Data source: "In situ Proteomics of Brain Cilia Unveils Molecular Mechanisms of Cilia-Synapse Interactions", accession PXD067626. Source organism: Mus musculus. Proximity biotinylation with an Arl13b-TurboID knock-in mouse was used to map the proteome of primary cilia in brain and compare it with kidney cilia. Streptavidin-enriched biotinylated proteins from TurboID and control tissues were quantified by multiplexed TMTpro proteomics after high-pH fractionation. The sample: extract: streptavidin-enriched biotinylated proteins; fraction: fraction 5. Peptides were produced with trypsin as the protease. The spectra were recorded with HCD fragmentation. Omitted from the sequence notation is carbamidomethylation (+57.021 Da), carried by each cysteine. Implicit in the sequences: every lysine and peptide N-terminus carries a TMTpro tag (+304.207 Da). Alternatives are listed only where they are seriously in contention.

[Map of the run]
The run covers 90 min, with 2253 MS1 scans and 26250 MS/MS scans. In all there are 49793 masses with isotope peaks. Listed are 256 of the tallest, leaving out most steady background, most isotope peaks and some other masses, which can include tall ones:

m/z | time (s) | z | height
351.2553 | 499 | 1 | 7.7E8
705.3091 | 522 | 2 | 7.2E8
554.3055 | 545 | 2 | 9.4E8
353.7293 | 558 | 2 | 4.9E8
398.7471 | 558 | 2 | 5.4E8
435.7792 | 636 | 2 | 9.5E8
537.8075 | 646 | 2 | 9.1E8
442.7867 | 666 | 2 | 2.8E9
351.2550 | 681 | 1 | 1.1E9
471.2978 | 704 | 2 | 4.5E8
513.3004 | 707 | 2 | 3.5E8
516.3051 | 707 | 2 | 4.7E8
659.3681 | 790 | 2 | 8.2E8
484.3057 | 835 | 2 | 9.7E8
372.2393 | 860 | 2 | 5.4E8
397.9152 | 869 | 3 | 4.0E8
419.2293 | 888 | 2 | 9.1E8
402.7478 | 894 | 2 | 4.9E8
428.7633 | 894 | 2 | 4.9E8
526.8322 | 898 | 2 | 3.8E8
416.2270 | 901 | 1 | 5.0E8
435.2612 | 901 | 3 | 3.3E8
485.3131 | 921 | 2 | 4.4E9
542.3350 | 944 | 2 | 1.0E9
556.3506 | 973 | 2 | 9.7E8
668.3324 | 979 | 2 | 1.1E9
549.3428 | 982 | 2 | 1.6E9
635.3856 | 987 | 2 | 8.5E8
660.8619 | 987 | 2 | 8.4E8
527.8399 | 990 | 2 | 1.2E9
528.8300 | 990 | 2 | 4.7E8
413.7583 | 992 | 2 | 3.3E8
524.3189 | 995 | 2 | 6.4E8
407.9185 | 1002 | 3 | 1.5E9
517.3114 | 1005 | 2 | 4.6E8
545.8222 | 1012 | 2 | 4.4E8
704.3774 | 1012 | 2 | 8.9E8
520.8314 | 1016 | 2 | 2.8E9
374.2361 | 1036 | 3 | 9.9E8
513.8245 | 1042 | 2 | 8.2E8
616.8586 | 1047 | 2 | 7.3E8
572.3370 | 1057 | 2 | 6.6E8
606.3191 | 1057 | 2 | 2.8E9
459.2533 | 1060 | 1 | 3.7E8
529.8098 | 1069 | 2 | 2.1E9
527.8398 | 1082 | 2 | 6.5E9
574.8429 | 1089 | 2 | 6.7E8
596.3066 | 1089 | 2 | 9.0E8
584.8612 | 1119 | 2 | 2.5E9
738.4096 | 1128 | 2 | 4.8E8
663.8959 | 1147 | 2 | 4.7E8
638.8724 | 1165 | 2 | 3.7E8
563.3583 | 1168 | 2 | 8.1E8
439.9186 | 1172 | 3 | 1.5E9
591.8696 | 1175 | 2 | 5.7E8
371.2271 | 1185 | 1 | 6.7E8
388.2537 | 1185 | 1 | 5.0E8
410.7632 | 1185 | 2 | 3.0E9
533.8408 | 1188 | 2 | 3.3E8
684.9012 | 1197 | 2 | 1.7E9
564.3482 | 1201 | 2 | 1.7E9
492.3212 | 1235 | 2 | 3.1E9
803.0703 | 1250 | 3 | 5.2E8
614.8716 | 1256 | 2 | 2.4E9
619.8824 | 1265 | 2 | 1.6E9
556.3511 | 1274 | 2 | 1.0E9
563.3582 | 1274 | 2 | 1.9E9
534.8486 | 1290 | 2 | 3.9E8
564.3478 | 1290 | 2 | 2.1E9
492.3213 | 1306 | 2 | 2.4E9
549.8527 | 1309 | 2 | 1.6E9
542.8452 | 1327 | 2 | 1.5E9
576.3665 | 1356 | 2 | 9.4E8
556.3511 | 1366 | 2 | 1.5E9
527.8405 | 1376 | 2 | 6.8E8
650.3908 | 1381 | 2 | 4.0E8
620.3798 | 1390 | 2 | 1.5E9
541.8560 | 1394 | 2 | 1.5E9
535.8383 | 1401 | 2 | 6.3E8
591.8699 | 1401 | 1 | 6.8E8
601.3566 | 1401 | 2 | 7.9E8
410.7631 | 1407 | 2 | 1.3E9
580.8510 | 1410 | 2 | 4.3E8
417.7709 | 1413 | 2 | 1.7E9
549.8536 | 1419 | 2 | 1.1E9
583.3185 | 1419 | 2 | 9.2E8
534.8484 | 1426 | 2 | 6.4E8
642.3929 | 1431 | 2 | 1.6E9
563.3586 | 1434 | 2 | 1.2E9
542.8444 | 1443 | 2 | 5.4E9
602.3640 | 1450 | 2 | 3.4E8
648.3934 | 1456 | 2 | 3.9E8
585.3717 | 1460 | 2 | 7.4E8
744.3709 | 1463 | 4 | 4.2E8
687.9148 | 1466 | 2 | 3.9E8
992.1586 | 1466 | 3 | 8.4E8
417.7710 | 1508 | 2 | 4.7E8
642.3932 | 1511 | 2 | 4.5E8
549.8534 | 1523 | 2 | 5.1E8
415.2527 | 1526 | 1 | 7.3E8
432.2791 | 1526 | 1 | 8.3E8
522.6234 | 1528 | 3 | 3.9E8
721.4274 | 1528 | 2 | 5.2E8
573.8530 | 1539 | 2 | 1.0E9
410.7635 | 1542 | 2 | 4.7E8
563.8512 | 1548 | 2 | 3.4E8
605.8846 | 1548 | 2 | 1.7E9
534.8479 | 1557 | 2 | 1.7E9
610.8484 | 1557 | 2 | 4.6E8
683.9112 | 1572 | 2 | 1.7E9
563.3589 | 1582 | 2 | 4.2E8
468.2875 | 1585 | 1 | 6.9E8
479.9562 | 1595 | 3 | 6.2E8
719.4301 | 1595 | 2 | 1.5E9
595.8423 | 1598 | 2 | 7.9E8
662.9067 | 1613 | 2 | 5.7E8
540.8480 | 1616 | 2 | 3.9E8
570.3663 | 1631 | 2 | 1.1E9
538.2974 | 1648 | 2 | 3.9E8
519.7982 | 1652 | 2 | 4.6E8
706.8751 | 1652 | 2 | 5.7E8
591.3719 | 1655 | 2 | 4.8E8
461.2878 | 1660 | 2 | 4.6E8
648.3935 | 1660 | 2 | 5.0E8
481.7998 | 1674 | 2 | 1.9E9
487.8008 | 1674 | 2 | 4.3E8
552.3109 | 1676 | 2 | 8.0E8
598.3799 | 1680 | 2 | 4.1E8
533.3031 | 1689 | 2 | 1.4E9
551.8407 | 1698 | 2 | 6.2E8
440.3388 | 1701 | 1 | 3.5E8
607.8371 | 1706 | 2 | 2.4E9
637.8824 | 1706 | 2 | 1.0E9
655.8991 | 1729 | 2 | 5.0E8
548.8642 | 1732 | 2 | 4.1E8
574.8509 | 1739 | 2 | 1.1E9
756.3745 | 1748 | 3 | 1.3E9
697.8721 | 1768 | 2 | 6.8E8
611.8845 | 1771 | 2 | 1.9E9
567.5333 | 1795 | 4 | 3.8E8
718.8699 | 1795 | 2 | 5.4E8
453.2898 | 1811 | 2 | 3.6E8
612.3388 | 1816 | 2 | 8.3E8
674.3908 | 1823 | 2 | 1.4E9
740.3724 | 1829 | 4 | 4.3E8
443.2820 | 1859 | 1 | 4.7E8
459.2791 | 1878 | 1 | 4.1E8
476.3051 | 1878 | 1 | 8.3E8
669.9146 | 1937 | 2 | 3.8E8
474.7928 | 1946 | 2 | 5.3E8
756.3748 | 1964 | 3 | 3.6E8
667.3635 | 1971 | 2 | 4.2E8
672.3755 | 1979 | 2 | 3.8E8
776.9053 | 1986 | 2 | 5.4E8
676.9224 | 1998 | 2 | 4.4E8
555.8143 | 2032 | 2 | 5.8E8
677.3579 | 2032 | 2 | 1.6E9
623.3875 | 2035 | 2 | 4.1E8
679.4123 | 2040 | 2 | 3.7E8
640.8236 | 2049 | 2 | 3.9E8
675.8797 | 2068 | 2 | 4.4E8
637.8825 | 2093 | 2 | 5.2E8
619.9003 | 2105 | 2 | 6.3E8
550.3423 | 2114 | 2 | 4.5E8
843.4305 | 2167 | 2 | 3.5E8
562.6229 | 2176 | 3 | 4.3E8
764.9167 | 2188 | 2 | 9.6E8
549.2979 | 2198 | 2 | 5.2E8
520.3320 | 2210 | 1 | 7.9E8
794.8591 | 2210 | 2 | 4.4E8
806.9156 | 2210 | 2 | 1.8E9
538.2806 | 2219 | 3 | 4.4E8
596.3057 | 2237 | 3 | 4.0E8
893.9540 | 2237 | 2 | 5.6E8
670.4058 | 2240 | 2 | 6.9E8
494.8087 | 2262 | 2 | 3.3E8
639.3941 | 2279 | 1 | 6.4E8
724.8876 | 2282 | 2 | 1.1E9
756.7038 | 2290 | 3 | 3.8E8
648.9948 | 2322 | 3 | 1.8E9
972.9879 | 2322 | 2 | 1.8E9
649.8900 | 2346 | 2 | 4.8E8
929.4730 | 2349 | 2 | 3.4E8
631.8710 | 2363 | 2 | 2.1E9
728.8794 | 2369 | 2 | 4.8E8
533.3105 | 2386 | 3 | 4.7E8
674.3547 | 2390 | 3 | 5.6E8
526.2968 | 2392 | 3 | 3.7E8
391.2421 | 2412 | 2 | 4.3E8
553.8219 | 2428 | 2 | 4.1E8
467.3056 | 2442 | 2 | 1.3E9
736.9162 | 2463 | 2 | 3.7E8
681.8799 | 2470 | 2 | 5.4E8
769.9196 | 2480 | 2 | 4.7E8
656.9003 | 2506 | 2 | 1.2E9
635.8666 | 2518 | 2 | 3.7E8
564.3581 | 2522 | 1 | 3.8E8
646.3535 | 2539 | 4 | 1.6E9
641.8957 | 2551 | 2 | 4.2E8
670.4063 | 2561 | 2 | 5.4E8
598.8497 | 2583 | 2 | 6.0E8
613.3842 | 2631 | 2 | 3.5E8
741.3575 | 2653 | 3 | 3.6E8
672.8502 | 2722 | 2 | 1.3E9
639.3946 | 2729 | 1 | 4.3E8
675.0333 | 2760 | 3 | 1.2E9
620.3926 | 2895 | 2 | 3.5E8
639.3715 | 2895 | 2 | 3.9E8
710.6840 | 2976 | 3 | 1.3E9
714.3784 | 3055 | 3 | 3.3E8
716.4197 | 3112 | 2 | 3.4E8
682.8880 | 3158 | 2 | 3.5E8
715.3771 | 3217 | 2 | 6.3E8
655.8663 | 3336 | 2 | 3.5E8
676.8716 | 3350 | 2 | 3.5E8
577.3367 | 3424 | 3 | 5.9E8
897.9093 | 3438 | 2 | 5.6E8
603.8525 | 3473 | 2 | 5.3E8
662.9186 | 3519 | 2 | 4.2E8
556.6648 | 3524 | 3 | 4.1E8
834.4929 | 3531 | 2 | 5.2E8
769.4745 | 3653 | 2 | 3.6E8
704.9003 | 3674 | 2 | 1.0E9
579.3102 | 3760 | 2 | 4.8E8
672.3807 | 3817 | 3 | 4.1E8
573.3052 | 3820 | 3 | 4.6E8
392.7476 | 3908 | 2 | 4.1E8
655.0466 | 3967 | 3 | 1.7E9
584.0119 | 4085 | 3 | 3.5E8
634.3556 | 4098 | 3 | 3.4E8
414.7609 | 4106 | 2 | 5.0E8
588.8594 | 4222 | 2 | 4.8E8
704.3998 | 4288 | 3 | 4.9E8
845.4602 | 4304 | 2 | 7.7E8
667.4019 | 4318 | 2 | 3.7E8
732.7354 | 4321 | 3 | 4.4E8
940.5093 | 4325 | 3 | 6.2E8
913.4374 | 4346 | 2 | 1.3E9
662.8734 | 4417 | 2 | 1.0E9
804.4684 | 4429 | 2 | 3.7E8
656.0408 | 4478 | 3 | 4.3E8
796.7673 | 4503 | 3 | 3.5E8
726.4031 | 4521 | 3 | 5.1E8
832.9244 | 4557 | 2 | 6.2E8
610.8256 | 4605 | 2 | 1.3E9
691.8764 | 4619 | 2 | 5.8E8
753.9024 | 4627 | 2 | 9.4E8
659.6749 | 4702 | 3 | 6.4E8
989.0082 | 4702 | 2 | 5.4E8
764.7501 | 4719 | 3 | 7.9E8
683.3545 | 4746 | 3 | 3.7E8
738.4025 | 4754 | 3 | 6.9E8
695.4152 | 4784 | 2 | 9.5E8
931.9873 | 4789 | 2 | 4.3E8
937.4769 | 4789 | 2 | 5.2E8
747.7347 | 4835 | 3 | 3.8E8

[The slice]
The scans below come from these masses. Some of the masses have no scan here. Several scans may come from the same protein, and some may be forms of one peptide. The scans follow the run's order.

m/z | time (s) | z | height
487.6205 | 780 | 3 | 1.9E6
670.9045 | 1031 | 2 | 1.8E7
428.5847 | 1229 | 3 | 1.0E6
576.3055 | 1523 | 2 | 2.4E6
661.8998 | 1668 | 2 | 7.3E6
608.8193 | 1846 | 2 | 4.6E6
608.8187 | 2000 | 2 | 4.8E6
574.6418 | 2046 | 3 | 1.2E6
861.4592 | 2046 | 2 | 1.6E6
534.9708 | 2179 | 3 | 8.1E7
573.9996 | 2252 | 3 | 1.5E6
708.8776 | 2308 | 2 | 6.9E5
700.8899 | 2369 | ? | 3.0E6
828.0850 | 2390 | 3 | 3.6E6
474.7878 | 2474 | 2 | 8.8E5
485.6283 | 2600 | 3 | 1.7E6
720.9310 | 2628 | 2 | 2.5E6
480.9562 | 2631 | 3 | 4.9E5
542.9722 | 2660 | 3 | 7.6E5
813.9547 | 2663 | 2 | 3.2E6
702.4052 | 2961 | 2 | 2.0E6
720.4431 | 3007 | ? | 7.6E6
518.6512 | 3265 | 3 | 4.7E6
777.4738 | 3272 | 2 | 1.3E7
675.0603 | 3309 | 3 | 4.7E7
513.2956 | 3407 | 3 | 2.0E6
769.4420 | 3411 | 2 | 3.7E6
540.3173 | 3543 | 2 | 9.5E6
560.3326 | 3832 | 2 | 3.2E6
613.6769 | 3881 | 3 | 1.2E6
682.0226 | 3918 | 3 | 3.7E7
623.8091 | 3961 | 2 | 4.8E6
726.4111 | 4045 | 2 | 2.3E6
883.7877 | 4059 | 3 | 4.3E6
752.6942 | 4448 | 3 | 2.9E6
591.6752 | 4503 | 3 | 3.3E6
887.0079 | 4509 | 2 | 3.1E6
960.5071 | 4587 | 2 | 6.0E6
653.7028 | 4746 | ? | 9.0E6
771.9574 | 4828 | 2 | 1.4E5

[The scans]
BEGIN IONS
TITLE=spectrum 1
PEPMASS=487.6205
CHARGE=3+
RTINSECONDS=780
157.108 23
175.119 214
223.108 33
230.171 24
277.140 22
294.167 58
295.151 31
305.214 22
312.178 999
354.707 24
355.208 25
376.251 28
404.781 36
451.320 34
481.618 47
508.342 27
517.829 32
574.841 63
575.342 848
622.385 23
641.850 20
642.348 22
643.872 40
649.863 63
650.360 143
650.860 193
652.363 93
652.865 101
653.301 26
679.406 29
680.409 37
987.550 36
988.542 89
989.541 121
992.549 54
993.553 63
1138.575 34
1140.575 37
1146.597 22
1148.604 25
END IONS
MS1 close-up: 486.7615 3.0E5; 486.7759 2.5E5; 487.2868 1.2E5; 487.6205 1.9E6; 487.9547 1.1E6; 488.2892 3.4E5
ID: AKPEDHR, probability 0.95
Protein: Misshapen-like kinase 1 (Mink1, Q9JM52)
Fragment ions: 157.108 y1-H2O, 175.119 y1, 294.167 y2-H2O, 295.151 y2-NH3, 305.214 intact tag, 312.178 y2, 376.251 b1, 404.781 b2²⁺, 481.618 precursor-H2O³⁺, 517.829 b4²⁺, 575.342 b5²⁺, 643.872 b6²⁺, 653.301 y5

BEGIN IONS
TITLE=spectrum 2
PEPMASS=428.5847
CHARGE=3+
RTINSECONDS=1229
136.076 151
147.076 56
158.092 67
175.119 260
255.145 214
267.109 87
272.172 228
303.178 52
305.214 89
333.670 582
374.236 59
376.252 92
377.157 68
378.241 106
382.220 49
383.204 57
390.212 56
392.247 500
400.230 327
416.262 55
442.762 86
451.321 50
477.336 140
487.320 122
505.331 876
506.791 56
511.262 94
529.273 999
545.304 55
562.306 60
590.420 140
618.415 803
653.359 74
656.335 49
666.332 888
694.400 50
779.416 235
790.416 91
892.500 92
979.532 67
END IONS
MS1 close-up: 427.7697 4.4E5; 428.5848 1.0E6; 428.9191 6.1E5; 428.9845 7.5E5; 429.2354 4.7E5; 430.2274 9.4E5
ID: SLLHEQPR, probability 0.99
Protein: Kelch-like protein 22 (Klhl22, Q99JN2)
Fragment ions: 158.092 y1-NH3, 175.119 y1, 255.145 y2-NH3, 267.109 internal HE, 272.172 y2, 305.214 intact tag, 333.670 y5²⁺, 378.241 b4²⁺, 382.220 y3-H2O, 383.204 y3-NH3, 390.212 y6²⁺, 392.247 b1, 400.230 y3, 442.762 b5²⁺, 477.336 a2, 487.320 b2-H2O, 505.331 b2, 506.791 b6²⁺, 511.262 y4-H2O, 529.273 y4, 590.420 a3, 618.415 b3, 666.332 y5, 779.416 y6, 892.500 y7

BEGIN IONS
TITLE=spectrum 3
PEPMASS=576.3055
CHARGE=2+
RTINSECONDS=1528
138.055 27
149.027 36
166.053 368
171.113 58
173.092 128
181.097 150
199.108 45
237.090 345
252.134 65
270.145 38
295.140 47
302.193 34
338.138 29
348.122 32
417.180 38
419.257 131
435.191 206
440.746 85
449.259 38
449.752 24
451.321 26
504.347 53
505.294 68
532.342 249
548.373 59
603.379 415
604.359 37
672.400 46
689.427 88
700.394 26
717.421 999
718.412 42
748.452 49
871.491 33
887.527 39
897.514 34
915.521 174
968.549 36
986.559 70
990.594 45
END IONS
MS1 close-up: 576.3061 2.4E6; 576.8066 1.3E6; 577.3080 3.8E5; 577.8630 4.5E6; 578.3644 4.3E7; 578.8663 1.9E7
ID: NIANPTAM[Oxidation], probability 0.99
Protein: Isocitrate dehydrogenase [NAD] subunit, mitochondrial (Idh3b, Q91VA7)
Fragment ions: 166.053 y1, 171.113 internal PT-CO, 173.092 y2-CH4SO, 181.097 internal PT-H2O, 199.108 internal PT, 237.090 y2, 252.134 internal PTA-H2O, 270.145 internal PTA, 338.138 y3, 417.180 y4-H2O, 419.257 b1, 435.191 y4, 504.347 a2, 532.342 b2, 603.379 b3, 689.427 a4, 700.394 b4-NH3, 717.421 b4, 887.527 a6, 897.514 b6-H2O, 915.521 b6, 968.549 b7-H2O, 986.559 b7

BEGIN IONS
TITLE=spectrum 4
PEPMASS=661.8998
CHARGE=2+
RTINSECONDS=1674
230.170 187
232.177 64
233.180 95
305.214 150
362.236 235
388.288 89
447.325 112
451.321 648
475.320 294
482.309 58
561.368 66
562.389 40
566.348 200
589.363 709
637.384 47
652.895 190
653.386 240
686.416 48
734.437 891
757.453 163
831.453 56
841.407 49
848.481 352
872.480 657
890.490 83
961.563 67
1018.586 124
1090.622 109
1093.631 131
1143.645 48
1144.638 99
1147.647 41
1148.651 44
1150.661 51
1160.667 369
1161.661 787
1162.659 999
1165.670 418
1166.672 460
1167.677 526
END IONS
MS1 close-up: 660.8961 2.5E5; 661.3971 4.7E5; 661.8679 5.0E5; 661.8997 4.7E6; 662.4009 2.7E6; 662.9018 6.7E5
ID: GINPADK, probability 0.99
Protein: Misshapen-like kinase 1 (Mink1, Q9JM52)
Fragment ions: 305.214 intact tag, 362.236 b1, 447.325 a2, 451.321 y1, 475.320 b2, 561.368 a3, 566.348 y2, 589.363 b3, 637.384 y3, 652.895 precursor-H2O²⁺, 653.386 precursor-NH3²⁺, 686.416 b4, 734.437 y4, 757.453 b5, 831.453 y5-NH3, 848.481 y5, 872.480 b6, 961.563 y6

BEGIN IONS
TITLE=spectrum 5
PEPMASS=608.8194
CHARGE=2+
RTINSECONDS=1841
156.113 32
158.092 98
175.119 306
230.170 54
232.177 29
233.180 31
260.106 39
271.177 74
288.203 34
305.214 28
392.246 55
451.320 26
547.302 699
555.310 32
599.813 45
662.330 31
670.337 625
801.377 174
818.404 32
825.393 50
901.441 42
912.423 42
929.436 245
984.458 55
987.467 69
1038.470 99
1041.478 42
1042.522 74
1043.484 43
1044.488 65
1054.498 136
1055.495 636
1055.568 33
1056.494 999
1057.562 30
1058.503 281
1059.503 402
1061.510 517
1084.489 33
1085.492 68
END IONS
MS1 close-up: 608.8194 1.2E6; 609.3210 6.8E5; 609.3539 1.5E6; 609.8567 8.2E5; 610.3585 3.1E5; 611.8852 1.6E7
ID: SYDMQLR, probability 0.99
Protein: Isocitrate dehydrogenase [NAD] subunit, mitochondrial (Idh3b, Q91VA7)
Fragment ions: 158.092 y1-NH3, 175.119 y1, 260.106 internal MQ, 271.177 y2-NH3, 288.203 y2, 305.214 intact tag, 392.246 b1, 547.302 y4, 555.310 b2, 599.813 precursor-H2O²⁺, 662.330 y5, 670.337 b3, 801.377 b4, 825.393 y6, 901.441 a5, 929.436 b5, 1042.522 b6

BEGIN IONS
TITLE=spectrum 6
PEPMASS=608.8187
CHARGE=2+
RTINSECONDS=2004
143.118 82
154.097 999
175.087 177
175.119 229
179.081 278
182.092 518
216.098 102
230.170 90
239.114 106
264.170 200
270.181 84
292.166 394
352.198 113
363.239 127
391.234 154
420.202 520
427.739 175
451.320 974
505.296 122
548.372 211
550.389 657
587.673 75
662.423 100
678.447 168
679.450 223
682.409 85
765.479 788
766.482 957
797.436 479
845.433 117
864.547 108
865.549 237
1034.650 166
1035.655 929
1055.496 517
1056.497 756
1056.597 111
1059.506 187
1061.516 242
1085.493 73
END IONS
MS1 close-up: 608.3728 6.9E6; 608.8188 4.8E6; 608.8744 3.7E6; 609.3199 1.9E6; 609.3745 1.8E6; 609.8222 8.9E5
ID: TYLDMNR, probability 0.85
Protein: Vacuolar protein sorting-associated protein 18 homolog (Vps18, Q8R307)
Fragment ions: 175.119 y1, 420.202 y3, 682.409 b3, 797.436 b4

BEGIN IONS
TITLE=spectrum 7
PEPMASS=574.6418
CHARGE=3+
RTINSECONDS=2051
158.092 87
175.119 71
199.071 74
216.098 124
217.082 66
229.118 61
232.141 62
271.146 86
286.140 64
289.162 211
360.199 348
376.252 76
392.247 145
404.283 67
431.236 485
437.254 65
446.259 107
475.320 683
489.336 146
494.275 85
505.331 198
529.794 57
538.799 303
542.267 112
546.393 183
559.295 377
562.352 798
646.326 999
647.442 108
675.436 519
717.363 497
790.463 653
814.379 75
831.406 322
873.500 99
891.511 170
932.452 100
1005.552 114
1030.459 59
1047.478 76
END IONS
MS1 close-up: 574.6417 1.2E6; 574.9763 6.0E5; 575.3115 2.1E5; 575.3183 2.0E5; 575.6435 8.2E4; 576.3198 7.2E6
ID: SLGLDTNASQAAGGR, probability 0.99
Protein: Raftlin-2 (Rftn2, Q8CHX7)
Fragment ions: 158.092 y1-NH3, 175.119 y1, 199.071 internal DT-H2O, 216.098 internal TN, 217.082 internal DT, 229.118 internal LD, 232.141 y2, 286.140 internal GLD, 289.162 y3, 360.199 y4, 392.247 b1, 431.236 y5, 505.331 b2, 542.267 y6-NH3, 559.295 y6, 562.352 b3, 646.326 y7, 647.442 a4, 675.436 b4, 717.363 y8, 790.463 b5, 814.379 y9-NH3, 831.406 y9, 873.500 b6-H2O, 891.511 b6, 932.452 y10, 1005.552 b7, 1030.459 y11-NH3, 1047.478 y11

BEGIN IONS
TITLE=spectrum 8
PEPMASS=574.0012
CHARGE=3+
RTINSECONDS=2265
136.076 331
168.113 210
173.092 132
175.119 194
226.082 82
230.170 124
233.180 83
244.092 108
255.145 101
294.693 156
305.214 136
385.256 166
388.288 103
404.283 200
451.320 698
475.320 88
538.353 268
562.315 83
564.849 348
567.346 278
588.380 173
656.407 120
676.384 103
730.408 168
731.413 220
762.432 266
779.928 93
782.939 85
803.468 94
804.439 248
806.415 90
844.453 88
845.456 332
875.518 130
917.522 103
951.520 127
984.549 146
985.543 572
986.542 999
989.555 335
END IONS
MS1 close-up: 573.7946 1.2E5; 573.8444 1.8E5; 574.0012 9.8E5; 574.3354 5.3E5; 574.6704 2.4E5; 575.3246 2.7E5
ID: LEEQISQHK, probability 0.99
Protein: Dystonin (Dst, Q91ZU6)
Fragment ions: 294.693 y2²⁺, 305.214 intact tag, 451.320 y1, 588.380 y2, 676.384 b3, 803.468 y4, 804.439 b4, 917.522 b5, 986.542 b6-H2O

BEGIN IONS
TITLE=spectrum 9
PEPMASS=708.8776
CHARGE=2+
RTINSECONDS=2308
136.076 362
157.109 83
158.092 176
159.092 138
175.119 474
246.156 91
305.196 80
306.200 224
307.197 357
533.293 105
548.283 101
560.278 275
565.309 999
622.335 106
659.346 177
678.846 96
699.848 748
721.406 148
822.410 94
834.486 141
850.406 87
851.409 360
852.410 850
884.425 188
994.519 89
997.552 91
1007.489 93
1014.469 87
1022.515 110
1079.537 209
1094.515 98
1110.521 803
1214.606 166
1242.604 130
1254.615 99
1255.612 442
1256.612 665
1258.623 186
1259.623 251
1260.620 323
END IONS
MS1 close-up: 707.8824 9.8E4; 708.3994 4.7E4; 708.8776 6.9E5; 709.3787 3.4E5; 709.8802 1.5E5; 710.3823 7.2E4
ID: STEVLYMNR, probability 0.85
Protein: Vacuolar protein sorting-associated protein 18 homolog (Vps18, Q8R307)
Fragment ions: 136.076 immonium Y, 157.109 y1-H2O, 158.092 y1-NH3, 175.119 y1, 622.335 b3, 721.406 b4, 834.486 b5, 997.552 b6, 1007.489 y8-H2O

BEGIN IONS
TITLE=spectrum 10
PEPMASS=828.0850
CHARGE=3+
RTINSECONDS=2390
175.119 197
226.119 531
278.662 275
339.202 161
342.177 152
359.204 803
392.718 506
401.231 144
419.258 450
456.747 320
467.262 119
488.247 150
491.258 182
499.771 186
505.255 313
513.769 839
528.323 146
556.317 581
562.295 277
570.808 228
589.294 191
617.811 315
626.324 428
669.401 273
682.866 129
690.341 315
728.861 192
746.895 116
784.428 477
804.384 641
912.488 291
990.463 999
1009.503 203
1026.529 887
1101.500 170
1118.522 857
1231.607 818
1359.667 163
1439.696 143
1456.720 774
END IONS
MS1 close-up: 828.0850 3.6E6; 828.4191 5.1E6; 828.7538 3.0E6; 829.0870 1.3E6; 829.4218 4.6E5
ID: NHLDQNPQLQWNTTEPSR, probability 0.99
Protein: Gamma-aminobutyric acid type B receptor subunit 2 (Gabbr2, Q80T41)
Fragment ions: 175.119 y1, 226.119 internal PQ, 278.662 b2²⁺, 339.202 internal PQL, 342.177 y3-NH3, 359.204 y3, 392.718 b4²⁺, 419.258 b1, 456.747 b5²⁺, 467.262 internal PQLQ, 488.247 y4, 505.255 b6-NH3²⁺, 513.769 b6²⁺, 528.323 a2, 556.317 b2, 562.295 b7²⁺, 589.294 y5, 617.811 b8-NH3²⁺, 626.324 b8²⁺, 669.401 b3, 682.866 b9²⁺, 690.341 y6, 728.861 y12²⁺, 746.895 b10²⁺, 784.428 b4, 804.384 y7, 912.488 b5, 990.463 y8, 1009.503 b6-NH3, 1026.529 b6, 1101.500 y9-NH3, 1118.522 y9, 1231.607 y10, 1359.667 y11, 1439.696 y12-NH3, 1456.720 y12

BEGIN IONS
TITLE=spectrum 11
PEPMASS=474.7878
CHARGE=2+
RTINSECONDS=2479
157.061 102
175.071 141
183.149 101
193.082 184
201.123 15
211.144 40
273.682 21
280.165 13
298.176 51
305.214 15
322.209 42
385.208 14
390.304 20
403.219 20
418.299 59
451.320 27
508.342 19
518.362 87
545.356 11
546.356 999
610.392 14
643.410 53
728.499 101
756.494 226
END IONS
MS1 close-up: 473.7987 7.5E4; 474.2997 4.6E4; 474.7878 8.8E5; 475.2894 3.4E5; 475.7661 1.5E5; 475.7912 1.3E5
ID: LGAPISS, probability 0.95
Protein: AP-1 complex subunit beta-1 (Ap1b1, O35643) (or a close relative)
Fragment ions: 175.071 y2-H2O, 183.149 internal PI-CO, 193.082 y2, 201.123 internal IS, 211.144 internal PI, 280.165 internal PIS-H2O, 298.176 internal PIS, 305.214 intact tag, 385.208 y4-H2O, 390.304 a1, 403.219 y4, 418.299 b1, 518.362 a3, 546.356 b3, 643.410 b4, 728.499 a5, 756.494 b5

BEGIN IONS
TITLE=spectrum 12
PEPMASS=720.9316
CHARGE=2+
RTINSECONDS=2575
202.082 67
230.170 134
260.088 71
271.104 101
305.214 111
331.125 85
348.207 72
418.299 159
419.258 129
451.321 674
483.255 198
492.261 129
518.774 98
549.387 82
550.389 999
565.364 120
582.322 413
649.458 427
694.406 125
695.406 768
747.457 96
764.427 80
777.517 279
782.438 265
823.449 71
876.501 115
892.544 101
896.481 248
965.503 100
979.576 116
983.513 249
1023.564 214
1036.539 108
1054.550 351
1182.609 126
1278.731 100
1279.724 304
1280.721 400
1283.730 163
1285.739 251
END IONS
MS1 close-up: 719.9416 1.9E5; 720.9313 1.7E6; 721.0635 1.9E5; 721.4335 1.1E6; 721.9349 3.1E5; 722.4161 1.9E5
ID: LSLEEGGK, probability 0.99
Protein: Protein Aster-A (Gramd1a, Q8VEF1)
Fragment ions: 305.214 intact tag, 418.299 b1, 451.321 y1, 565.364 y3, 694.406 y4, 747.457 b4, 823.449 y5, 876.501 b5, 1023.564 y7

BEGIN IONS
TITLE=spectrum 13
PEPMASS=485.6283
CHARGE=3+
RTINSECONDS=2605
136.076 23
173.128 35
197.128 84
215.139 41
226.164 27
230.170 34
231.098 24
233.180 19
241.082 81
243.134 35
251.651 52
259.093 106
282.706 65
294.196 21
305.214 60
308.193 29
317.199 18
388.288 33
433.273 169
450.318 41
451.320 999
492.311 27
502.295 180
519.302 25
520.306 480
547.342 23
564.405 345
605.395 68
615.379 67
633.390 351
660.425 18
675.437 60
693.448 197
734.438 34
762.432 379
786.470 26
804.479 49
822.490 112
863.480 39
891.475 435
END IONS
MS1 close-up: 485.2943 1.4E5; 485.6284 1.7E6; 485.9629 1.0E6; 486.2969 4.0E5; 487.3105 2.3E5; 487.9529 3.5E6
ID: QSLEELK, probability 0.50 / QSIEELK, probability 0.50
The sequence fits with Ile and with Leu.
Protein: GTP-binding protein Di-Ras2 (Diras2, Q5PR73) (or a close relative)
Fragment ions (first sequence): 215.139 internal LE-CO, 226.164 y1²⁺, 231.098 internal EE-CO, 241.082 internal EE-H2O, 243.134 internal LE, 259.093 internal EE, 282.706 y2²⁺, 305.214 intact tag, 433.273 b1, 451.320 y1, 492.311 a2, 502.295 b2-H2O, 520.306 b2, 564.405 y2, 605.395 a3, 615.379 b3-H2O, 633.390 b3, 675.437 y3-H2O, 693.448 y3, 734.438 a4, 762.432 b4, 804.479 y4-H2O, 822.490 y4, 863.480 a5, 891.475 b5

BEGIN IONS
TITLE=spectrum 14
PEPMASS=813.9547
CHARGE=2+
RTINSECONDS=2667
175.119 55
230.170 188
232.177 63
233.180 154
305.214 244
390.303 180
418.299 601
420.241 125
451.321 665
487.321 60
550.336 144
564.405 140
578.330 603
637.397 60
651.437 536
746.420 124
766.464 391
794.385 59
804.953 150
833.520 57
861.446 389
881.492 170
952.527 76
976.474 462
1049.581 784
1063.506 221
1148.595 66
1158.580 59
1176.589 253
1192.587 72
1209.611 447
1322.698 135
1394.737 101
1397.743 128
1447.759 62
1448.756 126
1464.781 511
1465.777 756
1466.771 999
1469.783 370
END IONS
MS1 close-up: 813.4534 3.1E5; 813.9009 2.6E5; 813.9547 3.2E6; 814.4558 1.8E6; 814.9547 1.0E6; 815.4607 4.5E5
ID: LCPADDSIK, probability 0.99
Protein: UPF3 regulator of nonsense transcripts homolog B (yeast) (Upf3b, Q3ULL6)
Fragment ions: 305.214 intact tag, 390.303 a1, 418.299 b1, 451.321 y1, 550.336 a2, 564.405 y2, 578.330 b2, 651.437 y3, 746.420 b4, 766.464 y4, 804.953 precursor-H2O²⁺, 861.446 b5, 881.492 y5, 952.527 y6, 976.474 b6, 1049.581 y7, 1063.506 b7, 1148.595 a8, 1158.580 b8-H2O, 1176.589 b8, 1192.587 y8-NH3, 1209.611 y8

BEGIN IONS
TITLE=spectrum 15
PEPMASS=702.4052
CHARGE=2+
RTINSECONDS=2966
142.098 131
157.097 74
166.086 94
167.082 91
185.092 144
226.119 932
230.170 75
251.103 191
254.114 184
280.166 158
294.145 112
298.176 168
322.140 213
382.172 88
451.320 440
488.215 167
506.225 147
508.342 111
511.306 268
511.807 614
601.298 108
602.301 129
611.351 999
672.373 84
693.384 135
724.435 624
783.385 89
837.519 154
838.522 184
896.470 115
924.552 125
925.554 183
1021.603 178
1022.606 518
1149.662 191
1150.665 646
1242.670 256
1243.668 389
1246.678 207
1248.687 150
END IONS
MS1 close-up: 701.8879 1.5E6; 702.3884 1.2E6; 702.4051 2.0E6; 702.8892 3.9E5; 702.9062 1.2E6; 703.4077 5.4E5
ID: DESFLGK, probability 0.85 / DFESLGK, probability 0.05
The fragments do not clearly separate these candidates.
Protein: Beta-parvin (Parvb, Q9ES46)
Fragment ions (first sequence): 451.320 y1, 508.342 y2, 783.385 b4, 837.519 y5-H2O, 896.470 b5

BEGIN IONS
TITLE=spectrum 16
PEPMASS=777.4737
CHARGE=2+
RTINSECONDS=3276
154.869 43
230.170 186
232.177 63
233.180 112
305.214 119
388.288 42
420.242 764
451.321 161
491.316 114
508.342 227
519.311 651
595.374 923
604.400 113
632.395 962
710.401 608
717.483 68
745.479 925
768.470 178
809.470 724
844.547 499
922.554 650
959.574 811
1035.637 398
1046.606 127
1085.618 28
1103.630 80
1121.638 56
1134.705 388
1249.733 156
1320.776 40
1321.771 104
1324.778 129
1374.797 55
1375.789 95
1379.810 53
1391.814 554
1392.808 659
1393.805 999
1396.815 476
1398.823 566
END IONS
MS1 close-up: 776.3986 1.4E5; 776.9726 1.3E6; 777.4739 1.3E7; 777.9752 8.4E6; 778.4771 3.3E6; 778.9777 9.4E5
ID: DVIIVDSGK, probability 0.99
Protein: Peptidyl-prolyl cis-trans isomerase B (Ppib, P24369)
Fragment ions: 305.214 intact tag, 420.242 b1, 451.321 y1, 491.316 a2, 508.342 y2, 519.311 b2, 595.374 y3, 604.400 a3, 632.395 b3, 710.401 y4, 717.483 a4, 745.479 b4, 768.470 precursor-H2O²⁺, 809.470 y5, 844.547 b5, 922.554 y6, 959.574 b6, 1035.637 y7, 1046.606 b7, 1085.618 b8-H2O, 1103.630 b8, 1134.705 y8

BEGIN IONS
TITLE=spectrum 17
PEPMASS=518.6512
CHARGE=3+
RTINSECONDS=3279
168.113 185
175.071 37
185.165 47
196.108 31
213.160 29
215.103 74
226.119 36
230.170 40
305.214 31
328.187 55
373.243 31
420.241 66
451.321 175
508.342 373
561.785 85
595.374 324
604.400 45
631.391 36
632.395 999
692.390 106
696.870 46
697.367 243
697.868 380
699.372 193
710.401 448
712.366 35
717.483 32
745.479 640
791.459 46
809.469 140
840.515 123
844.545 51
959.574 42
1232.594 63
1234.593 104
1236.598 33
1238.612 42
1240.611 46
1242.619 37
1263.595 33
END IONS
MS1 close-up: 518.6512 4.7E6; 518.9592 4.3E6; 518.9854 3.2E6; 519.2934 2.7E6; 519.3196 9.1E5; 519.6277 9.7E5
The same neutral mass as scan 16, in a different charge state and at about the same time. Recurring here: scan 16's b4, b5, b6, y1, y2, y3, y4 and y5.
ID: DVIIVDSGK, probability 0.99
Protein: Peptidyl-prolyl cis-trans isomerase B (Ppib, P24369)
Fragment ions: 185.165 internal VI-CO, 213.160 internal VI, 215.103 internal VD, 305.214 intact tag, 328.187 internal IVD, 420.241 b1, 451.321 y1, 508.342 y2, 595.374 y3, 604.400 a3, 632.395 b3, 692.390 y4-H2O, 710.401 y4, 717.483 a4, 745.479 b4, 791.459 y5-H2O, 809.469 y5, 844.545 b5, 959.574 b6

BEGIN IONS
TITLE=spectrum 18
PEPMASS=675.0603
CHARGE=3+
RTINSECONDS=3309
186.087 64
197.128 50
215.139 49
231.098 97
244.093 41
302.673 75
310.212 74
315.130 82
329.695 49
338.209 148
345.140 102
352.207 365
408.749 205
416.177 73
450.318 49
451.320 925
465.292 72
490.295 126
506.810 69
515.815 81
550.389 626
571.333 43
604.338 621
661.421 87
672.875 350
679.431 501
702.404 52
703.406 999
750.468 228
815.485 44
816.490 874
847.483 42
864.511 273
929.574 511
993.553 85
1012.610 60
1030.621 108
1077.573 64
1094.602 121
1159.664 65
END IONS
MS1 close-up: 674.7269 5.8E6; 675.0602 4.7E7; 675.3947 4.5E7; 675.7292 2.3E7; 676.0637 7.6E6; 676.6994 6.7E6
ID: GQNVLLTENAEVK, probability 0.99
Protein: Misshapen-like kinase 1 (Mink1, Q9JM52) (or a close relative)
Fragment ions: 186.087 internal NA, 197.128 internal LT-H2O, 215.139 internal LT, 231.098 internal TE, 244.093 internal EN, 315.130 internal ENA, 345.140 internal TEN, 416.177 internal TENA, 451.320 y1, 490.295 b2, 550.389 y2, 604.338 b3, 661.421 y3-H2O, 679.431 y3, 703.406 b4, 750.468 y4, 816.490 b5, 847.483 y5-NH3, 864.511 y5, 929.574 b6, 993.553 y6, 1012.610 b7-H2O, 1030.621 b7, 1077.573 y7-NH3, 1094.602 y7, 1159.664 b8

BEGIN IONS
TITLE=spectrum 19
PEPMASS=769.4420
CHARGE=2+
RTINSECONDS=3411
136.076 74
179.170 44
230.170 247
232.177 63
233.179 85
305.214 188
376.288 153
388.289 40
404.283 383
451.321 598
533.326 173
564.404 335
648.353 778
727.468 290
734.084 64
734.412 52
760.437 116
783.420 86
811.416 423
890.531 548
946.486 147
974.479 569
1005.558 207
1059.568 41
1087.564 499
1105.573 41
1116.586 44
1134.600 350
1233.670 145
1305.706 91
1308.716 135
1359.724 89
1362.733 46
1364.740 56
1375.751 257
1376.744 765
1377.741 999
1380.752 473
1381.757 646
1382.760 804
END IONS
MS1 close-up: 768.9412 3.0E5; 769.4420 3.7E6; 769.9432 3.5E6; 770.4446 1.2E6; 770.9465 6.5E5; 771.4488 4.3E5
ID: VEDYYLK, probability 0.99
Protein: Raftlin-2 (Rftn2, Q8CHX7)
Fragment ions: 136.076 immonium Y, 305.214 intact tag, 376.288 a1, 404.283 b1, 451.321 y1, 533.326 b2, 564.404 y2, 648.353 b3, 727.468 y3, 760.437 precursor-H2O²⁺, 783.420 a4, 811.416 b4, 890.531 y4, 946.486 a5, 974.479 b5, 1005.558 y5, 1059.568 a6, 1087.564 b6, 1116.586 y6-H2O, 1134.600 y6

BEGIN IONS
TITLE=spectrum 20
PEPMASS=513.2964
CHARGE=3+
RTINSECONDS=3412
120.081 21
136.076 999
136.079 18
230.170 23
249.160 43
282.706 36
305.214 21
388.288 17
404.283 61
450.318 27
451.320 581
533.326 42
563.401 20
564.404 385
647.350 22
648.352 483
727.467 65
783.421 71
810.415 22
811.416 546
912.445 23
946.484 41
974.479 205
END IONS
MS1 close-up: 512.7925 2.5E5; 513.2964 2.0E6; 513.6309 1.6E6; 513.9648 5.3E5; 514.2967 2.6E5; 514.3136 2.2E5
The same neutral mass as scan 19, at another charge and at about the same time. Shared peaks include scan 19's b1, b2, b3, b4, b5, y1, y2 and y3.
ID: VEDYYLK, probability 0.99
Protein: Raftlin-2 (Rftn2, Q8CHX7)
Fragment ions: 136.076 immonium Y, 282.706 y2²⁺, 305.214 intact tag, 404.283 b1, 451.320 y1, 533.326 b2, 564.404 y2, 648.352 b3, 727.467 y3, 783.421 a4, 811.416 b4, 946.484 a5, 974.479 b5

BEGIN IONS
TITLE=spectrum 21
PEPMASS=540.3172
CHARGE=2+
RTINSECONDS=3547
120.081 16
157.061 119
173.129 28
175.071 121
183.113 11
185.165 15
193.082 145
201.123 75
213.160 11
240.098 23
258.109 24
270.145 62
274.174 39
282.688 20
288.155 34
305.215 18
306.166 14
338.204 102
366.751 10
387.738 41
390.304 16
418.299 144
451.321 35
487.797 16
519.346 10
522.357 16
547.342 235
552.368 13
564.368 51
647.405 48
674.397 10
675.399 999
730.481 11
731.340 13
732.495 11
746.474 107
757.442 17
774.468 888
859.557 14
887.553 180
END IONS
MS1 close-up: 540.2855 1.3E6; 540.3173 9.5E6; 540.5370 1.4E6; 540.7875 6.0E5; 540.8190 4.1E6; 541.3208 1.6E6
ID: LEQVLSS, probability 0.98
Protein: Isocitrate dehydrogenase [NAD] subunit, mitochondrial (Idh3b, Q91VA7)
Fragment ions: 173.129 internal LS-CO, 175.071 y2-H2O, 183.113 internal LS-H2O, 185.165 internal VL-CO, 193.082 y2, 201.123 internal LS, 213.160 internal VL, 240.098 internal EQ-H2O, 258.109 internal EQ, 288.155 y3-H2O, 305.215 intact tag, 306.166 y3, 390.304 a1, 418.299 b1, 519.346 a2, 547.342 b2, 647.405 a3, 675.399 b3, 746.474 a4, 757.442 b4-NH3, 774.468 b4, 859.557 a5, 887.553 b5

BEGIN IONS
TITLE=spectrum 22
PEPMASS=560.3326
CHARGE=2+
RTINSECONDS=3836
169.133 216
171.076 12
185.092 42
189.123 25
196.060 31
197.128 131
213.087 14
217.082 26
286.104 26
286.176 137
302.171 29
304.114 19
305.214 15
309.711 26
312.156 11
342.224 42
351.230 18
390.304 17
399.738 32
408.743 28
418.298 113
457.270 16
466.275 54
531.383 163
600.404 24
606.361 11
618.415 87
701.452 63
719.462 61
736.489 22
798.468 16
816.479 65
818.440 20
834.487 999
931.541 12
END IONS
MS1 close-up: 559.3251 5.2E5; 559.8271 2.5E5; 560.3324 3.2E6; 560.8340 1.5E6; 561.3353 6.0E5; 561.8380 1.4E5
ID: LLSTDPVA, probability 0.99
Protein: AP-1 complex subunit beta-1 (Ap1b1, O35643)
Fragment ions: 169.133 internal PV-CO, 185.092 internal DP-CO, 189.123 y2, 197.128 internal PV, 213.087 internal DP, 217.082 internal TD, 286.104 internal STD-H2O, 286.176 y3, 302.171 internal LST, 304.114 internal STD, 305.214 intact tag, 312.156 internal DPV, 390.304 a1, 418.298 b1, 531.383 b2, 600.404 b3-H2O, 618.415 b3, 701.452 b4-H2O, 719.462 b4, 816.479 b5-H2O, 834.487 b5, 931.541 b6

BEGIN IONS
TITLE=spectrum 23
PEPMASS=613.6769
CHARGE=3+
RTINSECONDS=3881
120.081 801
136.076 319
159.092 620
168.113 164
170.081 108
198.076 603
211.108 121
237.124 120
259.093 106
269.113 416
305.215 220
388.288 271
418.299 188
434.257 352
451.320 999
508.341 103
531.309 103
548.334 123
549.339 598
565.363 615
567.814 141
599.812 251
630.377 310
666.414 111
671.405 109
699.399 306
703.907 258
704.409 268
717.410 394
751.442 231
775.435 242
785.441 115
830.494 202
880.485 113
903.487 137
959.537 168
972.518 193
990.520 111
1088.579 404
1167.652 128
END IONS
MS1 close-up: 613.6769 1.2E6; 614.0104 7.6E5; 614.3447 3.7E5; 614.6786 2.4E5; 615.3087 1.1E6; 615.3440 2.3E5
ID: EPVSLEEWNK, probability 0.99
Protein: TBC1 domain family member 15 (Tbc1d15, Q9CXF4)
Fragment ions: 159.092 immonium W, 259.093 internal EE, 305.215 intact tag, 434.257 b1, 451.320 y1, 531.309 b2, 548.334 y2-NH3, 565.363 y2, 630.377 b3, 699.399 b4-H2O, 717.410 b4, 751.442 y3, 830.494 b5, 880.485 y4, 959.537 b6, 1088.579 b7

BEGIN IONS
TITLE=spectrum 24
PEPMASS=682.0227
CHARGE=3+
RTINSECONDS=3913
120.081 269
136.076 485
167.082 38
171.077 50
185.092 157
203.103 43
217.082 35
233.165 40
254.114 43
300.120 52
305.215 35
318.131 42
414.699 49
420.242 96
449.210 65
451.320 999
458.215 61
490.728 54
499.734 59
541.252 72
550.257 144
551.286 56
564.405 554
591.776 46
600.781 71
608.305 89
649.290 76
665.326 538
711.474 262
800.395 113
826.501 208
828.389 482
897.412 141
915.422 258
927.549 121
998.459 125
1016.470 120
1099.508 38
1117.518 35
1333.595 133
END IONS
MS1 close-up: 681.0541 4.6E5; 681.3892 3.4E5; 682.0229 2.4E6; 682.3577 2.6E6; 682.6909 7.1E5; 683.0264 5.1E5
ID: DMGGYSTTTDFIK, probability 0.99
Protein: Isocitrate dehydrogenase [NAD] subunit, mitochondrial (Idh3b, Q91VA7)
Fragment ions: 120.081 immonium F, 136.076 immonium Y, 185.092 internal TT-H2O, 203.103 internal TT, 217.082 internal TD, 300.120 internal TTD-H2O, 305.215 intact tag, 318.131 internal TTD, 420.242 b1, 451.320 y1, 551.286 b2, 564.405 y2, 608.305 b3, 665.326 b4, 711.474 y3, 800.395 a5, 826.501 y4, 828.389 b5, 897.412 b6-H2O, 915.422 b6, 927.549 y5, 998.459 b7-H2O, 1016.470 b7, 1099.508 b8-H2O, 1117.518 b8, 1333.595 b10

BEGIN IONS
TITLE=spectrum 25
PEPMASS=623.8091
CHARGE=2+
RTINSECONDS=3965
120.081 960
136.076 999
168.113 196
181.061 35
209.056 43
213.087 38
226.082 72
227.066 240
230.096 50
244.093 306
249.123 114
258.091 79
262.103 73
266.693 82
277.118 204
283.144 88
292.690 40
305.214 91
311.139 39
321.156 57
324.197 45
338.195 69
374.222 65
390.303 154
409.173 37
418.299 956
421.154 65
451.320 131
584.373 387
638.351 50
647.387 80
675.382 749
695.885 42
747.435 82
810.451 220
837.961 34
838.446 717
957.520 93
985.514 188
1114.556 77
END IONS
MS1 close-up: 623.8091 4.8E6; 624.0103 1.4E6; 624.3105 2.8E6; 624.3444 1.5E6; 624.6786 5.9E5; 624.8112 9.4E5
ID: LPCYFEN, probability 0.95
Protein: NmrA-like family domain-containing protein 1 (Nmral1, Q8K2T1)
Fragment ions: 120.081 immonium F, 136.076 immonium Y, 230.096 internal PC-CO, 244.093 y2-H2O, 249.123 internal FE-CO, 258.091 internal PC, 262.103 y2, 277.118 internal FE, 283.144 internal YF-CO, 305.214 intact tag, 311.139 internal YF, 390.303 a1, 409.173 y3, 418.299 b1, 421.154 internal PCY, 647.387 a3, 675.382 b3, 810.451 a4, 838.446 b4, 957.520 a5, 985.514 b5, 1114.556 b6

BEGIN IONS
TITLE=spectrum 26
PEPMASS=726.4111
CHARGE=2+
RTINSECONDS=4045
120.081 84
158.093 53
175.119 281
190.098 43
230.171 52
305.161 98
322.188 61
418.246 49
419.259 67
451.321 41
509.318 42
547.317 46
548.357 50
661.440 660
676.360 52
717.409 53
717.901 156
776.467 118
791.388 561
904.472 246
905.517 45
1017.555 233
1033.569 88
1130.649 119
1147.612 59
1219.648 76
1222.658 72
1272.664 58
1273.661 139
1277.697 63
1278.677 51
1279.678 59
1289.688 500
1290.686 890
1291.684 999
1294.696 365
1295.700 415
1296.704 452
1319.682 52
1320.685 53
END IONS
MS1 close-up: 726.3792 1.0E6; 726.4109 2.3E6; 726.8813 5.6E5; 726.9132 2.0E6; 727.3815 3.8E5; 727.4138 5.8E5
ID: NQEDILLFR, probability 0.99
Protein: UPF3 regulator of nonsense transcripts homolog B (yeast) (Upf3b, Q3ULL6)
Fragment ions: 120.081 immonium F, 158.093 y1-NH3, 175.119 y1, 305.161 y2-NH3, 322.188 y2, 418.246 y3-NH3, 419.259 b1, 547.317 b2, 548.357 y4, 661.440 y5, 676.360 b3, 717.409 precursor-H2O²⁺, 717.901 precursor-NH3²⁺, 776.467 y6, 791.388 b4, 904.472 b5, 905.517 y7, 1017.555 b6, 1033.569 y8, 1130.649 b7, 1277.697 b8

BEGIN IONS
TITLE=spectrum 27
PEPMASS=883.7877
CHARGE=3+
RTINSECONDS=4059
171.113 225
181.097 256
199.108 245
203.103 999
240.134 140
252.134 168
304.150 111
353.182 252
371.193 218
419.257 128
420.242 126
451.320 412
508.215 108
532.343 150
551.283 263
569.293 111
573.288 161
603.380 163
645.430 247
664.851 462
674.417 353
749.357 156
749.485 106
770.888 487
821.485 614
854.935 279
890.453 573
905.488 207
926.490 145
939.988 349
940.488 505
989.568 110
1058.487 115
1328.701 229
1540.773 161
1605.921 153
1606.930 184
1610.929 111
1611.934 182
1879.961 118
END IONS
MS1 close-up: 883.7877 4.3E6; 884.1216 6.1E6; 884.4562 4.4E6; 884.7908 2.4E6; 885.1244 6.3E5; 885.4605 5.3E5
ID: NLAAFPASHDPDPAAVPTPTATPS, probability 0.99
Protein: Misshapen-like kinase 1 (Mink1, Q9JM52)
Fragment ions: 171.113 internal AV, 181.097 internal PT-H2O, 199.108 internal PT, 203.103 y2, 240.134 internal PAA, 304.150 y3, 371.193 internal TPTA, 419.257 b1, 508.215 internal PASHD, 532.343 b2, 551.283 internal PDPAAV, 569.293 internal PTPTAT, 573.288 y6, 603.380 b3, 664.851 b10²⁺, 674.417 b4, 770.888 b12²⁺, 821.485 b5, 854.935 b14²⁺, 890.453 b15²⁺, 939.988 b16²⁺, 940.488 b16²⁺ 13C, 989.568 b7, 1328.701 b10, 1540.773 b12

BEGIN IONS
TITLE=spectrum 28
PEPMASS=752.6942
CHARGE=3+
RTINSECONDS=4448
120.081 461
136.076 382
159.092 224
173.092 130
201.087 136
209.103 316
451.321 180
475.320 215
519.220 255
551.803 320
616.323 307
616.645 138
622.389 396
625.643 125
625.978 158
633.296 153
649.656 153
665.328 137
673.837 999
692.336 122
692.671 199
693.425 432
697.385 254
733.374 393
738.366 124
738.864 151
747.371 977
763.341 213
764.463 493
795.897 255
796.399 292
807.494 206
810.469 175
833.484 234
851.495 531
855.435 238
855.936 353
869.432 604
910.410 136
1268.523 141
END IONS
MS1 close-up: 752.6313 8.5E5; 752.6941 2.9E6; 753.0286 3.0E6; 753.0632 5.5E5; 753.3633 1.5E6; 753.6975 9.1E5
ID: GLFAASHNEDFPFHAEY, probability 0.99
Protein: aldose reductase (Akr1b10, Q8BIV6)
Fragment ions: 120.081 immonium F, 136.076 immonium Y, 173.092 internal AE-CO, 201.087 internal AE, 209.103 internal HA, 475.320 b2, 519.220 y4, 551.803 b8²⁺, 616.323 b9²⁺, 622.389 b3, 665.328 b10-NH3²⁺, 673.837 b10²⁺, 693.425 b4, 738.366 b11-H2O²⁺, 738.864 b11-NH3²⁺, 747.371 b11²⁺, 763.341 y6, 764.463 b5, 795.897 b12²⁺, 796.399 b12²⁺ 13C, 833.484 b6-H2O, 851.495 b6, 869.432 b13²⁺, 910.410 y7, 1268.523 y10

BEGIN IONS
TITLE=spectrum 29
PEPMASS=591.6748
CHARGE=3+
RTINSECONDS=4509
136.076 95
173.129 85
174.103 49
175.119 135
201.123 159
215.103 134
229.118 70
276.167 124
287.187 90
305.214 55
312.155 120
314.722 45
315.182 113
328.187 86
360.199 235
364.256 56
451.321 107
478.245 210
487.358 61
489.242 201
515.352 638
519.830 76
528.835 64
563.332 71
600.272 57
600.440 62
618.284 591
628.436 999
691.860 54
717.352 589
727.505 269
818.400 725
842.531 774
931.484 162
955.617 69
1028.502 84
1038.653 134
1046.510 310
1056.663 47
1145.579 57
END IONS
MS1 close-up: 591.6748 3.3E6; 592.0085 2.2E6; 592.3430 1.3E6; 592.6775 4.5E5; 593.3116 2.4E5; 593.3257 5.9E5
ID: PLLVDLTVEEGQR, probability 0.99
Protein: Misshapen-like kinase 1 (Mink1, Q9JM52) (or a close relative)
Fragment ions: 173.129 internal TV-CO, 175.119 y1, 201.123 internal TV, 215.103 internal VD, 229.118 internal DL, 305.214 intact tag, 328.187 internal LVD, 360.199 y3, 487.358 a2, 489.242 y4, 515.352 b2, 600.272 y5-H2O, 600.440 a3, 618.284 y5, 628.436 b3, 717.352 y6, 727.505 b4, 818.400 y7, 842.531 b5, 931.484 y8, 955.617 b6, 1028.502 y9-H2O, 1038.653 b7-H2O, 1046.510 y9, 1056.663 b7, 1145.579 y10

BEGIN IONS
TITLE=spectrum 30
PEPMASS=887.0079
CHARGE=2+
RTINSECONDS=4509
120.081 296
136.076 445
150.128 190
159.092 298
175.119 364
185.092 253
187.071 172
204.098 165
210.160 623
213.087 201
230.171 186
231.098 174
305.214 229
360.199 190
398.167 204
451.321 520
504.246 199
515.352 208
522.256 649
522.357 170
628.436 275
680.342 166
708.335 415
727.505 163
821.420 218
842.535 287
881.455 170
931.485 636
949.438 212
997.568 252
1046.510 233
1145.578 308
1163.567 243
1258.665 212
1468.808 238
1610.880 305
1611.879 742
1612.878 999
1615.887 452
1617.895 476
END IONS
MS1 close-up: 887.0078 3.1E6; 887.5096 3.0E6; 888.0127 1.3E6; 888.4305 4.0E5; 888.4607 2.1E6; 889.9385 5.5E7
Same neutral mass as scan 29, at another charge and at about the same time. Shared peaks include scan 29's b3, b4, b5, y1, y3, y8, y9 and y10.
ID: PLLVDLTVEEGQR, probability 0.99
Protein: Misshapen-like kinase 1 (Mink1, Q9JM52) (or a close relative)
Fragment ions: 175.119 y1, 305.214 intact tag, 360.199 y3, 515.352 b2, 628.436 b3, 727.505 b4, 842.535 b5, 931.485 y8, 1046.510 y9, 1145.578 y10, 1258.665 y11

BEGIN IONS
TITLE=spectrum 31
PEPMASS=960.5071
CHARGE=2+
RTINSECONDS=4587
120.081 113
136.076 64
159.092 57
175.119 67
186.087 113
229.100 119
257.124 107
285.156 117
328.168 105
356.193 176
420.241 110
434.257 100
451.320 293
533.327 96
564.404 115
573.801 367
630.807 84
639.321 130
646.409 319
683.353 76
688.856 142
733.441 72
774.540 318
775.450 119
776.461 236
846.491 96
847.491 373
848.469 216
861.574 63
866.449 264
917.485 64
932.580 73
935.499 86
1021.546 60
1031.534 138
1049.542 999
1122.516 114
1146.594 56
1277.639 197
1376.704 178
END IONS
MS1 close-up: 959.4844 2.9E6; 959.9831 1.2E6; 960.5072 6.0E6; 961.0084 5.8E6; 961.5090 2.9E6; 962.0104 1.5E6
ID: DLISDSNPMVVANAVA, probability 0.99
Protein: AP-1 complex subunit beta-1 (Ap1b1, O35643)
Fragment ions: 257.124 internal ANA, 285.156 internal VAN, 328.168 internal PMV, 356.193 y4-H2O, 420.241 b1, 533.327 b2, 646.409 b3, 733.441 b4, 848.469 b5, 917.485 b6-H2O, 935.499 b6, 1021.546 a7, 1031.534 b7-H2O, 1049.542 b7, 1146.594 b8, 1277.639 b9, 1376.704 b10

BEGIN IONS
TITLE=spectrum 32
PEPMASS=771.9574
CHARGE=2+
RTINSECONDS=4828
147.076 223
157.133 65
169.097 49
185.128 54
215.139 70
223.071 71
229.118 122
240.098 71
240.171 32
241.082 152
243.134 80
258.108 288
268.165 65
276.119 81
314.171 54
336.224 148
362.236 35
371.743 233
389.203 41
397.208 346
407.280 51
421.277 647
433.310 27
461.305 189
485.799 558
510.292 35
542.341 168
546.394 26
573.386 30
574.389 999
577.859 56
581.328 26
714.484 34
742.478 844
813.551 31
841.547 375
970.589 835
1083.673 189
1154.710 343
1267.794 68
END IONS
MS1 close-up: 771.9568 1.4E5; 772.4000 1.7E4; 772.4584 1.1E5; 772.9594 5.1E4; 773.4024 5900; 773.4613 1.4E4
ID: GVLPAVELAIEQ, probability 0.99
Protein: Gamma-aminobutyric acid type B receptor subunit 2 (Gabbr2, Q80T41)
Fragment ions: 147.076 y1, 157.133 internal LA-CO, 169.097 internal PA, 185.128 internal LA, 215.139 internal EL-CO, 229.118 internal VE, 243.134 internal EL, 258.108 y2-H2O, 268.165 internal PAV, 276.119 y2, 314.171 internal ELA, 362.236 b1, 389.203 y3, 397.208 internal PAVE, 433.310 a2, 461.305 b2, 510.292 internal PAVEL, 546.394 a3, 574.389 b3, 581.328 internal PAVELA, 714.484 a5, 742.478 b5, 813.551 a6, 841.547 b6, 970.589 b7, 1083.673 b8, 1154.710 b9, 1267.794 b10

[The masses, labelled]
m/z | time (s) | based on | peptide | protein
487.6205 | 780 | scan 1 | AKPEDHR | Mink1
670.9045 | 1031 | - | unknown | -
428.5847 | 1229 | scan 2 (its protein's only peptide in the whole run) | SLLHEQPR | Klhl22 (rests on one peptide)
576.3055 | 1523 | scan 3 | NIANPTAM[Oxidation] | Idh3b
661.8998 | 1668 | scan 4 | GINPADK | Mink1
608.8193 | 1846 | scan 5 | SYDMQLR | Idh3b
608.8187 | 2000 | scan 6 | TYLDMNR | Vps18
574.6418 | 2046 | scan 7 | SLGLDTNASQAAGGR | Rftn2
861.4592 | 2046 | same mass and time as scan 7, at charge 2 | SLGLDTNASQAAGGR | Rftn2
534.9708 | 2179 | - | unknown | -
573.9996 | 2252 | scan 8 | LEEQISQHK | Dst
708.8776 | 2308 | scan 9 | STEVLYMNR | Vps18
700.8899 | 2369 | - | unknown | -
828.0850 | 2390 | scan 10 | NHLDQNPQLQWNTTEPSR | Gabbr2
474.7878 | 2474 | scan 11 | LGAPISS | Ap1b1 (or a close relative)
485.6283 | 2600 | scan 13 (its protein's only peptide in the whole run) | QSLEELK (I or L uncertain) | Diras2 (or a close relative) (rests on one peptide)
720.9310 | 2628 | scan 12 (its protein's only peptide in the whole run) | LSLEEGGK | Gramd1a (rests on one peptide)
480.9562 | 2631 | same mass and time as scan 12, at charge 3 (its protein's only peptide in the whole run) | LSLEEGGK | Gramd1a (rests on one peptide)
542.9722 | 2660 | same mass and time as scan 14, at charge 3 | LCPADDSIK | Upf3b
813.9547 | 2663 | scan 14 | LCPADDSIK | Upf3b
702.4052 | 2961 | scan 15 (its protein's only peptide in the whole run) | DESFLGK | Parvb (rests on one peptide)
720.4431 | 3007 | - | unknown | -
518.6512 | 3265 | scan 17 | DVIIVDSGK | Ppib
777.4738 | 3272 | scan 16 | DVIIVDSGK | Ppib
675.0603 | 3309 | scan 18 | GQNVLLTENAEVK | Mink1 (or a close relative)
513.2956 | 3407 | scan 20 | VEDYYLK | Rftn2
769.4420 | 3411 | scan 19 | VEDYYLK | Rftn2
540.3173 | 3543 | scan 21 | LEQVLSS | Idh3b
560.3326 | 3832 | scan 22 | LLSTDPVA | Ap1b1
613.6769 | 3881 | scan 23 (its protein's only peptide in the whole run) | EPVSLEEWNK | Tbc1d15 (rests on one peptide)
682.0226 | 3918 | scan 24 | DMGGYSTTTDFIK | Idh3b
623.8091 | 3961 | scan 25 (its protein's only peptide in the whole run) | LPCYFEN | Nmral1 (rests on one peptide)
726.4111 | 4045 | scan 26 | NQEDILLFR | Upf3b
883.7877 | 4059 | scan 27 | NLAAFPASHDPDPAAVPTPTATPS | Mink1
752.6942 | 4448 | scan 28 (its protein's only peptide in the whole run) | GLFAASHNEDFPFHAEY | Akr1b10 (rests on one peptide)
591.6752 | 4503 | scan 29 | PLLVDLTVEEGQR | Mink1 (or a close relative)
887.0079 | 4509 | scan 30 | PLLVDLTVEEGQR | Mink1 (or a close relative)
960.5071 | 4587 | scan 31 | DLISDSNPMVVANAVA | Ap1b1
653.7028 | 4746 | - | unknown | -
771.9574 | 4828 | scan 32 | GVLPAVELAIEQ | Gabbr2

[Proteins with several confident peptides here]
- Scans 1, 4, 18, 27, 29 and 30: 5 peptides of Misshapen-like kinase 1 (Mink1, Q9JM52). These scans cover residues 156-168, 512-518, 611-634, 755-761 and 1140-1152 of its 1308 residues. 2 of the peptides could also come from a close relative.
- Scans 3, 5, 21 and 24: 4 peptides of Isocitrate dehydrogenase [NAD] subunit, mitochondrial (Idh3b, Q91VA7). These scans cover residues 96-102, 126-132, 317-324 and 361-373 of its 384 residues.
- Scans 6 and 9: 2 peptides of Vacuolar protein sorting-associated protein 18 homolog (Vps18, Q8R307). These scans cover residues 118-126 and 401-407 of its 973 residues.
- Scans 7, 19 and 20: 2 peptides of Raftlin-2 (Rftn2, Q8CHX7). These scans cover residues 66-72 and 429-443 of its 500 residues.
- Scans 10 and 32: 2 peptides of Gamma-aminobutyric acid type B receptor subunit 2 (Gabbr2, Q80T41). These scans cover residues 75-86 and 855-872 of its 940 residues.
- Scans 11, 22 and 31: 3 peptides of AP-1 complex subunit beta-1 (Ap1b1, O35643). These scans cover residues 167-182, 529-536 and 688-694 of its 943 residues. 1 of the peptides could also come from a close relative.
- Scans 14 and 26: 2 peptides of UPF3 regulator of nonsense transcripts homolog B (yeast) (Upf3b, Q3ULL6). These scans cover residues 103-111 and 441-449 of its 472 residues.